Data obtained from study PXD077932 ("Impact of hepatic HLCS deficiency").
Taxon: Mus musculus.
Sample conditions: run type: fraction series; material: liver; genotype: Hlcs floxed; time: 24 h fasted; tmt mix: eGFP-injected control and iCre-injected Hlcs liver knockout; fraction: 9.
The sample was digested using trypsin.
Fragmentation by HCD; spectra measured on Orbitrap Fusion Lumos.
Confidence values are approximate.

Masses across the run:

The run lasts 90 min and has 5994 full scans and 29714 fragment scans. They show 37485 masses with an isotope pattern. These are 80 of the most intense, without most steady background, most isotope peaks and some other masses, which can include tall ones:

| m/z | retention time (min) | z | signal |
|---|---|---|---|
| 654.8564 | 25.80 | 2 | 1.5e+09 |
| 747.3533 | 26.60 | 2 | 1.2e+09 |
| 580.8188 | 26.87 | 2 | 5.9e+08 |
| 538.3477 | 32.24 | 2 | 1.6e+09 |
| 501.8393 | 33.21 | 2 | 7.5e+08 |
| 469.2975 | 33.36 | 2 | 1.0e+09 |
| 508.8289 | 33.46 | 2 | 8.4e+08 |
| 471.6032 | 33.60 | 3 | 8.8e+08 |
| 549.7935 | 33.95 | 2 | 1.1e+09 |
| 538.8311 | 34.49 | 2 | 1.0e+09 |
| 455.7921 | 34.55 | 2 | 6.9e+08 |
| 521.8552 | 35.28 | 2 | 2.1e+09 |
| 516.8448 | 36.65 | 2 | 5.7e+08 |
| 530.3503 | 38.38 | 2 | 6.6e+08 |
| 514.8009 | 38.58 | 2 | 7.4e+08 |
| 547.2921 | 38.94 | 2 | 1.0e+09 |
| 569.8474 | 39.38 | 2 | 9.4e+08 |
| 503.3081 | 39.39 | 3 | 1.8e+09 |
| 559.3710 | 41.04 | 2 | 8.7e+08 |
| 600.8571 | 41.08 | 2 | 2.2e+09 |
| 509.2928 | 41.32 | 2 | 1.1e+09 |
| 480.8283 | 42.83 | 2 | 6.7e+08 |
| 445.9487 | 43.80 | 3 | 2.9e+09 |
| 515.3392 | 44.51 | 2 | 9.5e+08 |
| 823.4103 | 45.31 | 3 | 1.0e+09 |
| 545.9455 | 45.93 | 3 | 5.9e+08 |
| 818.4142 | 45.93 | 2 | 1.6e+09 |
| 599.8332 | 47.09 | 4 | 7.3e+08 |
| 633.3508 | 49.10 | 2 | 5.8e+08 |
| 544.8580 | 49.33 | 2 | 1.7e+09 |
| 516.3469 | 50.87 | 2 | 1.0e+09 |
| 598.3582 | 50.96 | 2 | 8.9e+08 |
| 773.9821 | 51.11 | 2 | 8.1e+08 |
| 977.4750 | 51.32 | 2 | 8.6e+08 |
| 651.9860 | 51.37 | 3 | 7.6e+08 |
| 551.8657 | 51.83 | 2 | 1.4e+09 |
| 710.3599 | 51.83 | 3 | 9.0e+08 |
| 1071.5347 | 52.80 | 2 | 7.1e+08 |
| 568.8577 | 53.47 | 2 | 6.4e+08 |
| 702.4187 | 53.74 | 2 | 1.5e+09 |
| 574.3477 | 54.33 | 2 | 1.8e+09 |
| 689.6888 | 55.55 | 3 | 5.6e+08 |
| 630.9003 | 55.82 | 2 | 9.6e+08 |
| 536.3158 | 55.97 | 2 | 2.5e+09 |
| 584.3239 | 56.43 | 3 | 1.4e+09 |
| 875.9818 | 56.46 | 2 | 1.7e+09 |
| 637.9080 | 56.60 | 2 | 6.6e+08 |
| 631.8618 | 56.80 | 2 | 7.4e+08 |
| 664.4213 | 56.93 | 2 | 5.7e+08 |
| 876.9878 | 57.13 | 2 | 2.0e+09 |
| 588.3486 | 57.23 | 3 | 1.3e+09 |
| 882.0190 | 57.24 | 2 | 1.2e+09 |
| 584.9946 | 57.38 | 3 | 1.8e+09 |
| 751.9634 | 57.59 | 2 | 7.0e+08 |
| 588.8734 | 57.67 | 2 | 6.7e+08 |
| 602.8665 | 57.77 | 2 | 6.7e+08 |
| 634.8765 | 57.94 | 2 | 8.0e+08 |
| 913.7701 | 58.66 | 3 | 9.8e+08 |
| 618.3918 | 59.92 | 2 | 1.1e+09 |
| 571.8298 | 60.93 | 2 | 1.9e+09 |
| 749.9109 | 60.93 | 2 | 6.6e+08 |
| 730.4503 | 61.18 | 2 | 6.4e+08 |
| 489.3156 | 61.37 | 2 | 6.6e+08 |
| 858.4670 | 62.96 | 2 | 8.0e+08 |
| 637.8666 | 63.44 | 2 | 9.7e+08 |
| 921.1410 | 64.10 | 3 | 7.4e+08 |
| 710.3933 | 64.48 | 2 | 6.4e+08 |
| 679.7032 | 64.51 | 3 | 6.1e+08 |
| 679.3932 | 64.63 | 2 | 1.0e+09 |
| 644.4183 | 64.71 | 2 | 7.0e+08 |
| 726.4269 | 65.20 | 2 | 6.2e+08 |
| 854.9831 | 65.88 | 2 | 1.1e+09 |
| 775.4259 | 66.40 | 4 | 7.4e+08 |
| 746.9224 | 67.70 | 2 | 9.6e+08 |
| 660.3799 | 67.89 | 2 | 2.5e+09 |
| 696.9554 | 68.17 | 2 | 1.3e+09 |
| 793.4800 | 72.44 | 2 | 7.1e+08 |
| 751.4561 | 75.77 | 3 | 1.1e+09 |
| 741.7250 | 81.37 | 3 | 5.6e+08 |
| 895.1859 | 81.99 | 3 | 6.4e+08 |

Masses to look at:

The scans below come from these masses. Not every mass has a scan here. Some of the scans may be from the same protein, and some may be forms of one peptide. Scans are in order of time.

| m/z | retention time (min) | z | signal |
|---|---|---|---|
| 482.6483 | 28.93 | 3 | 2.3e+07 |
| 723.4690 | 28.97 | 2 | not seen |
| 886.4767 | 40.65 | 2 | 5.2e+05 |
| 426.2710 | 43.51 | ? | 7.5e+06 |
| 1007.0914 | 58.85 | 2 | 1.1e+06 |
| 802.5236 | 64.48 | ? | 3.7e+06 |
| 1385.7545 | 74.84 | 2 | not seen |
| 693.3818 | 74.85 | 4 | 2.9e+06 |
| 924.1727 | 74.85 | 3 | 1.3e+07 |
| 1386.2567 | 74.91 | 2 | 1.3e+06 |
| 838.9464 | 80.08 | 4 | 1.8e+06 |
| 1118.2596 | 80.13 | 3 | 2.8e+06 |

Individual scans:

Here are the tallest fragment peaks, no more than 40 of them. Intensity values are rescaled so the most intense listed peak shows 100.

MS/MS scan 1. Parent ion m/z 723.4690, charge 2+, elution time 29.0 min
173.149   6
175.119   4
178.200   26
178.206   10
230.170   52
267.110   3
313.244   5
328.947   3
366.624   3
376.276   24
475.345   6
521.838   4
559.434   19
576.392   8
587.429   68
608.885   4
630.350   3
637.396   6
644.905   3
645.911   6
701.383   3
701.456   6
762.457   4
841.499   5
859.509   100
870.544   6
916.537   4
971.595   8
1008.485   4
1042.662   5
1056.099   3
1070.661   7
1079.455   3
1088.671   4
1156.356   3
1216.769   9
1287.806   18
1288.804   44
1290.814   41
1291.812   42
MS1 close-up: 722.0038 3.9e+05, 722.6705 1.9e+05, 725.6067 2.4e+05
Match: [+229.1629]-K[+229.1629]PGETVK[+229.1629]
Chance of being right: 0.95
Other contenders: -
Peak labels: 230.17 tag ion, 376.28 y1, 475.35 y2, 559.43 a1, 576.39 y3, 587.43 b1, 762.46 y5, 841.50 y6-18, 859.51 y6, 870.54 b4, 971.60 b5, 1042.66 a6, 1070.66 b6

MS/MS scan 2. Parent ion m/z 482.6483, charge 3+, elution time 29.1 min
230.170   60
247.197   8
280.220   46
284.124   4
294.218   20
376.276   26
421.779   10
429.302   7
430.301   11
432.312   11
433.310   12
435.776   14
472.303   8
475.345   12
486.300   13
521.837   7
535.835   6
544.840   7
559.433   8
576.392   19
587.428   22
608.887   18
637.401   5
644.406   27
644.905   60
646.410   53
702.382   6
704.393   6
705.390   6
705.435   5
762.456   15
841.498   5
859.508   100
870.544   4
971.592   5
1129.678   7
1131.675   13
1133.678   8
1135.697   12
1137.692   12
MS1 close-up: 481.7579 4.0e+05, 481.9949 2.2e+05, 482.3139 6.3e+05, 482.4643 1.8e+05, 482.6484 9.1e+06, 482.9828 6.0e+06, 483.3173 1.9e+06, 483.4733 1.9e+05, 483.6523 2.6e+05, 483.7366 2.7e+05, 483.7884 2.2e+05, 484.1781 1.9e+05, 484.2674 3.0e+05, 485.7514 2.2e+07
The same neutral mass as scan 1, at another charge and at about the same time. Recurring here: scan 1's b1, b4, b5, y1, y2, y3, y5 and y6.
Match: [+229.1629]-K[+229.1629]PGETVK[+229.1629]
Chance of being right: 0.99
Other contenders: -
Peak labels: 230.17 tag ion, 284.12 int(PGE), 294.22 b1^2, 376.28 y1, 435.78 b4^2, 475.35 y2, 486.30 b5^2, 535.84 b6^2, 559.43 a1, 576.39 y3, 587.43 b1, 705.44 y4, 762.46 y5, 841.50 y6-18, 859.51 y6, 870.54 b4, 971.59 b5

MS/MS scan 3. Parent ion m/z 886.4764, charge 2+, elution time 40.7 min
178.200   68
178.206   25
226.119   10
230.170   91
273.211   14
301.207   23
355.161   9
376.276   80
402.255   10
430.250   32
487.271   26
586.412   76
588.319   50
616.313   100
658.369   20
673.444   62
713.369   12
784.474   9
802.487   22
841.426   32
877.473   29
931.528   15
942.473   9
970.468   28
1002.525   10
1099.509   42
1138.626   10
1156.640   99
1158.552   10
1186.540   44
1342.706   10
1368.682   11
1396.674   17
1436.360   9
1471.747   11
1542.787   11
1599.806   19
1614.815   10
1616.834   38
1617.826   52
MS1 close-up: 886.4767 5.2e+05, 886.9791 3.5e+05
Match: [+229.1629]-AEGEPQEESPLK[+229.1629]
Chance of being right: 0.99
Other contenders: -
Peak labels: 226.12 int(PQ), 230.17 tag ion, 273.21 a1, 301.21 b1, 355.16 int(EPQ), 376.28 y1, 402.26 a2, 430.25 b2, 487.27 b3, 586.41 y3, 588.32 a4, 616.31 b4, 673.44 y4, 713.37 b5, 784.47 y5-18, 802.49 y5, 841.43 b6, 877.47 precursor-18^2, 931.53 y6, 942.47 a7, 970.47 b7, 1099.51 b8, 1138.63 y8-18, 1156.64 y8, 1158.55 a9, 1186.54 b9, 1342.71 y10, 1368.68 a11, 1396.67 b11, 1471.75 y11

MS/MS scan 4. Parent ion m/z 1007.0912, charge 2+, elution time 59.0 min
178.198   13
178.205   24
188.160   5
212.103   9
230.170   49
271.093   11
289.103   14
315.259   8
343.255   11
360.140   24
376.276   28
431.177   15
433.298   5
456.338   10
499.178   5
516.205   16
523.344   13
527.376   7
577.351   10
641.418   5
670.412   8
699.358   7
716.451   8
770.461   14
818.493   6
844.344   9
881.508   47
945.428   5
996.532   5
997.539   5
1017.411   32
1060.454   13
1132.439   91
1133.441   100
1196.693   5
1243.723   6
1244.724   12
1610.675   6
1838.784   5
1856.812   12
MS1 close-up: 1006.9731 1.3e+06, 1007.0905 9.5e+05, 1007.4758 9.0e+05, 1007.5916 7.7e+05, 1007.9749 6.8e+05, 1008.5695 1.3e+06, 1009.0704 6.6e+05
Match: [+229.1629]-LLAGGEPTVQLQGSGK[+229.1629]
Chance of being right: 0.99
Other contenders: -
Peak labels: 230.17 tag ion, 315.26 a1, 343.26 b1, 376.28 y1, 433.30 y2, 456.34 b2, 527.38 b3, 577.35 y4, 641.42 b5, 770.46 b6, 818.49 y6, 1243.72 y10

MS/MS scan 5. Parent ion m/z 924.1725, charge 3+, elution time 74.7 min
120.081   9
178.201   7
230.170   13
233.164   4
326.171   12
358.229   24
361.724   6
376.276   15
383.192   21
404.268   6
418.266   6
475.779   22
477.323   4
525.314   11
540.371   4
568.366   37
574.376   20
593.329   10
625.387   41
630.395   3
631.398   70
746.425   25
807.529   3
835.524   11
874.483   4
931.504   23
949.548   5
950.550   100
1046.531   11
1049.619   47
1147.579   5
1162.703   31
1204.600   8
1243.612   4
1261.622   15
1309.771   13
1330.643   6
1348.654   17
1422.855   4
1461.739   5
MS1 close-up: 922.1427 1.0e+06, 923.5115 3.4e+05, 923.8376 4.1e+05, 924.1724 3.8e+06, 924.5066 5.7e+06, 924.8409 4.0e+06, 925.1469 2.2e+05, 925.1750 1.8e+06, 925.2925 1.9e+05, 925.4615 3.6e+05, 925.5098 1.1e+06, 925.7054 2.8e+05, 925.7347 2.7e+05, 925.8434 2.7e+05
Match: [+229.1629]-QPLGPIDVLFLSGGTDGQDGPTK[+229.1629]
Chance of being right: 0.99
Other contenders: -
Peak labels: 120.08 imm F, 230.17 tag ion, 326.17 int(PID), 358.23 b1, 376.28 y1, 383.19 int(GPID), 477.32 y2, 540.37 a3, 568.37 b3, 574.38 y3, 593.33 int(PLGPID), 625.39 b4, 631.40 y4, 746.43 y5, 807.53 a6, 835.52 b6, 874.48 y6, 931.50 y7, 950.55 b7, 1046.53 y8, 1049.62 b8, 1147.58 y9, 1162.70 b9, 1204.60 y10, 1243.61 y11-18, 1261.62 y11, 1309.77 b10, 1330.64 y12-18, 1348.65 y12, 1422.86 b11, 1461.74 y13

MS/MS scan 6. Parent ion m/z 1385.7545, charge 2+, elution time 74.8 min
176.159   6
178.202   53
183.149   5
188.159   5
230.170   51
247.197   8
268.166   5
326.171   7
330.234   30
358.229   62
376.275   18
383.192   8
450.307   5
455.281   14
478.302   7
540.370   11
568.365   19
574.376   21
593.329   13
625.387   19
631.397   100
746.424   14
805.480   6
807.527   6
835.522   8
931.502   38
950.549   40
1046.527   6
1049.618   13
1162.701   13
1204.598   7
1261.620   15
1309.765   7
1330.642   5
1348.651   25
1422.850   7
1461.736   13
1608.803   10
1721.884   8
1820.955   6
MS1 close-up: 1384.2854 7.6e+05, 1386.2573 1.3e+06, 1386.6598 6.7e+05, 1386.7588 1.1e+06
The same neutral mass as scan 5, in a different charge state and at about the same time. The peaks in common include that scan's y4, y5, y7, y8, y10, y11, y12 and y13.
Match: [+229.1629]-QPLGPIDVLFLSGGTDGQDGPTK[+229.1629]
Chance of being right: 0.99
Other contenders: -
Peak labels: 230.17 tag ion, 268.17 int(PLG), 326.17 int(PID), 330.23 a1, 358.23 b1, 376.28 y1, 383.19 int(GPID), 455.28 b2, 478.30 int(PLGPI), 540.37 a3, 568.37 b3, 574.38 y3, 593.33 int(PLGPID), 625.39 b4, 631.40 y4, 746.42 y5, 807.53 a6, 835.52 b6, 931.50 y7, 950.55 b7, 1046.53 y8, 1049.62 b8, 1162.70 b9, 1204.60 y10, 1261.62 y11, 1309.77 b10, 1330.64 y12-18, 1348.65 y12, 1422.85 b11, 1461.74 y13, 1608.80 y14, 1721.88 y15, 1820.96 y16

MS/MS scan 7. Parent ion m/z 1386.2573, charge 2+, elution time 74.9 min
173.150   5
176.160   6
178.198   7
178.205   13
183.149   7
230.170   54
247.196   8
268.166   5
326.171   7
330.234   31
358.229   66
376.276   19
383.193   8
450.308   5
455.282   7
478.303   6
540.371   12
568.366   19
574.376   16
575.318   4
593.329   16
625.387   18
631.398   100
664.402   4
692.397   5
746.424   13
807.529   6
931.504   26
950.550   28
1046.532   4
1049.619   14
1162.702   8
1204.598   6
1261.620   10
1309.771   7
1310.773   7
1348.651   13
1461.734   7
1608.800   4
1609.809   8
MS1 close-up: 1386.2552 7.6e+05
Match: [+229.1629]-QPLGPIDVLFLSGGTDGQDGPTK[+229.1629] with an M+1 precursor
Chance of being right: 0.99
Other contenders: -
Peak labels: 230.17 tag ion, 268.17 int(PLG), 326.17 int(PID), 330.23 a1, 358.23 b1, 376.28 y1, 383.19 int(GPID), 455.28 b2, 478.30 int(PLGPI), 540.37 a3, 568.37 b3, 574.38 y3, 593.33 int(PLGPID), 625.39 b4, 631.40 y4, 746.42 y5, 931.50 y7, 950.55 b7, 1046.53 y8, 1049.62 b8, 1162.70 b9, 1204.60 y10, 1261.62 y11, 1309.77 b10, 1310.77 b10 13C, 1348.65 y12, 1461.73 y13, 1608.80 y14, 1609.81 y14 13C

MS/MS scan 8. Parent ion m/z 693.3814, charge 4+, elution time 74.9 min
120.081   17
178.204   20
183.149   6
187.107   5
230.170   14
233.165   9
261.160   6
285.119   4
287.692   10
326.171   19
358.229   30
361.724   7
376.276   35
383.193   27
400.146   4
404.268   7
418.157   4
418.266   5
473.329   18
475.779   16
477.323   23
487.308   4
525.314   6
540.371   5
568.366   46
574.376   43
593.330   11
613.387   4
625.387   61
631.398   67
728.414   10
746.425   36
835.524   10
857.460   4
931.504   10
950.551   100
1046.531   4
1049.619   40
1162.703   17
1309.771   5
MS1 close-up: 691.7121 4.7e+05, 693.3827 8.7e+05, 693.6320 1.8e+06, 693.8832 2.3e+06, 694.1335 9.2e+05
Same neutral mass as scan 5, at another charge and at about the same time. The peaks in common include that scan's b10, y1, y2, y3, y4, y5, y7 and y8.
Match: [+229.1629]-QPLGPIDVLFLSGGTDGQDGPTK[+229.1629]
Chance of being right: 0.99
Other contenders: -
Peak labels: 120.08 imm F, 230.17 tag ion, 233.17 int(LF-28), 261.16 int(LF), 287.69 y3^2, 326.17 int(PID), 358.23 b1, 376.28 y1, 383.19 int(GPID), 477.32 y2, 540.37 a3, 568.37 b3, 574.38 y3, 593.33 int(PLGPID), 613.39 y4-18, 625.39 b4, 631.40 y4, 728.41 y5-18, 746.43 y5, 835.52 b6, 857.46 y6-17, 931.50 y7, 950.55 b7, 1046.53 y8, 1049.62 b8, 1162.70 b9, 1309.77 b10

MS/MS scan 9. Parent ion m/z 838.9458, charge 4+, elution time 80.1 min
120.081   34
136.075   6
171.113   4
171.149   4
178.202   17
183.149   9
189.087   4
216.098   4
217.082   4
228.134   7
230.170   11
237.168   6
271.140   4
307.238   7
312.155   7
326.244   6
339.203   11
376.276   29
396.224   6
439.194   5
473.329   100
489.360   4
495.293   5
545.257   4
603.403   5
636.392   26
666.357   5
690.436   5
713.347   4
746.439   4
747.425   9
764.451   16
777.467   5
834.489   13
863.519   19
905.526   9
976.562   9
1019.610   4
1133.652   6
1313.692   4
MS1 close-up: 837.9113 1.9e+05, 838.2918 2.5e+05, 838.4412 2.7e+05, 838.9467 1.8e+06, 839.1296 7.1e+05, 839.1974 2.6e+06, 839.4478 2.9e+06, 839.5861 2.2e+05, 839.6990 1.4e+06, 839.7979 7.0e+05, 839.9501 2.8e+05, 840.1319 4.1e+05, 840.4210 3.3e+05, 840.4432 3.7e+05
Match: DTLNTSVATSIAGFFAEPIQGVNGVVQYPK[+229.1629]
Chance of being right: 0.90
Other contenders: -
Peak labels: 120.08 imm F, 136.08 imm Y, 171.11 int(VA), 189.09 a2, 216.10 int(NT), 217.08 b2, 228.13 int(LN), 230.17 tag ion, 237.17 y2^2, 271.14 int(GVN), 312.16 b3-18, 339.20 int(PIQ), 376.28 y1, 396.22 int(PIQG), 473.33 y2, 495.29 int(PIQGV), 545.26 b5, 636.39 y3, 713.35 b7-18, 746.44 y4-18, 747.43 y4-17, 764.45 y4, 863.52 y5, 1019.61 y7, 1133.65 y8

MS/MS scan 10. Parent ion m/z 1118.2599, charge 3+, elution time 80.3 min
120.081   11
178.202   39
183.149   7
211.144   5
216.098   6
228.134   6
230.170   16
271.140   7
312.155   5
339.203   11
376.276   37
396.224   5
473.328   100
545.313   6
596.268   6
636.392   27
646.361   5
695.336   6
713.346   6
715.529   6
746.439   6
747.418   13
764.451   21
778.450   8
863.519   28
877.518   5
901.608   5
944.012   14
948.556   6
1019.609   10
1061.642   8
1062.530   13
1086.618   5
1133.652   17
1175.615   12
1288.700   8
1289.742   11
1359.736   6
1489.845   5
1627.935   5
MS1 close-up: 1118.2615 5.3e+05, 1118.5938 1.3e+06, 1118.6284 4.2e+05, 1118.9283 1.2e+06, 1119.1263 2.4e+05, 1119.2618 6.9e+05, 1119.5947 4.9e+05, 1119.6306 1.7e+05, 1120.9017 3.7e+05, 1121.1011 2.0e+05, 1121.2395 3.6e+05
The same neutral mass as scan 9, in a different charge state and at about the same time. The peaks in common include that scan's y1, y2, y3, y4, y5, y7 and y8.
Match: DTLNTSVATSIAGFFAEPIQGVNGVVQYPK[+229.1629]
Chance of being right: 0.90
Other contenders: -
Peak labels: 120.08 imm F, 183.15 int(PI-28), 211.14 int(PI), 216.10 int(NT), 228.13 int(LN), 230.17 tag ion, 271.14 int(GVN), 312.16 b3-18, 339.20 int(PIQ), 376.28 y1, 396.22 int(PIQG), 473.33 y2, 636.39 y3, 713.35 b7-18, 746.44 y4-18, 747.42 y4-17, 764.45 y4, 863.52 y5, 1019.61 y7, 1133.65 y8, 1289.74 y10, 1627.94 y13

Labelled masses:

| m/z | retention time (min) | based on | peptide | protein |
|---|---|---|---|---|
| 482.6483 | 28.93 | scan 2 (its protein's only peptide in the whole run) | [+229.1629]-K[+229.1629]PGETVK[+229.1629] | Anti-CEA 79 single chain Fv (Q921A6) (rests on one peptide) |
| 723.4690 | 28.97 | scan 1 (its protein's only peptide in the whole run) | [+229.1629]-K[+229.1629]PGETVK[+229.1629] | Anti-CEA 79 single chain Fv (Q921A6) (rests on one peptide) |
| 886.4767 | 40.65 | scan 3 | [+229.1629]-AEGEPQEESPLK[+229.1629] | Bclaf1 |
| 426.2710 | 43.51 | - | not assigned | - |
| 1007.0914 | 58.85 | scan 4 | [+229.1629]-LLAGGEPTVQLQGSGK[+229.1629] | Glyctk |
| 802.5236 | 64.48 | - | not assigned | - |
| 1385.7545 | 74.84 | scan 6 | [+229.1629]-QPLGPIDVLFLSGGTDGQDGPTK[+229.1629] | Glyctk |
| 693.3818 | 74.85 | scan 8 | [+229.1629]-QPLGPIDVLFLSGGTDGQDGPTK[+229.1629] | Glyctk |
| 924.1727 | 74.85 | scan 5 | [+229.1629]-QPLGPIDVLFLSGGTDGQDGPTK[+229.1629] | Glyctk |
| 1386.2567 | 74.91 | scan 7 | [+229.1629]-QPLGPIDVLFLSGGTDGQDGPTK[+229.1629] with an M+1 precursor | Glyctk |
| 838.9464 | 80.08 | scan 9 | DTLNTSVATSIAGFFAEPIQGVNGVVQYPK[+229.1629] | Agxt2 |
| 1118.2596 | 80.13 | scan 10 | DTLNTSVATSIAGFFAEPIQGVNGVVQYPK[+229.1629] | Agxt2 |

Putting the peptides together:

- Scans 4, 5, 6, 7 and 8: 2 peptides of Glycerate kinase (Glyctk, Q8QZY2). These scans cover residues 404-419 and 437-459 of its 523 residues.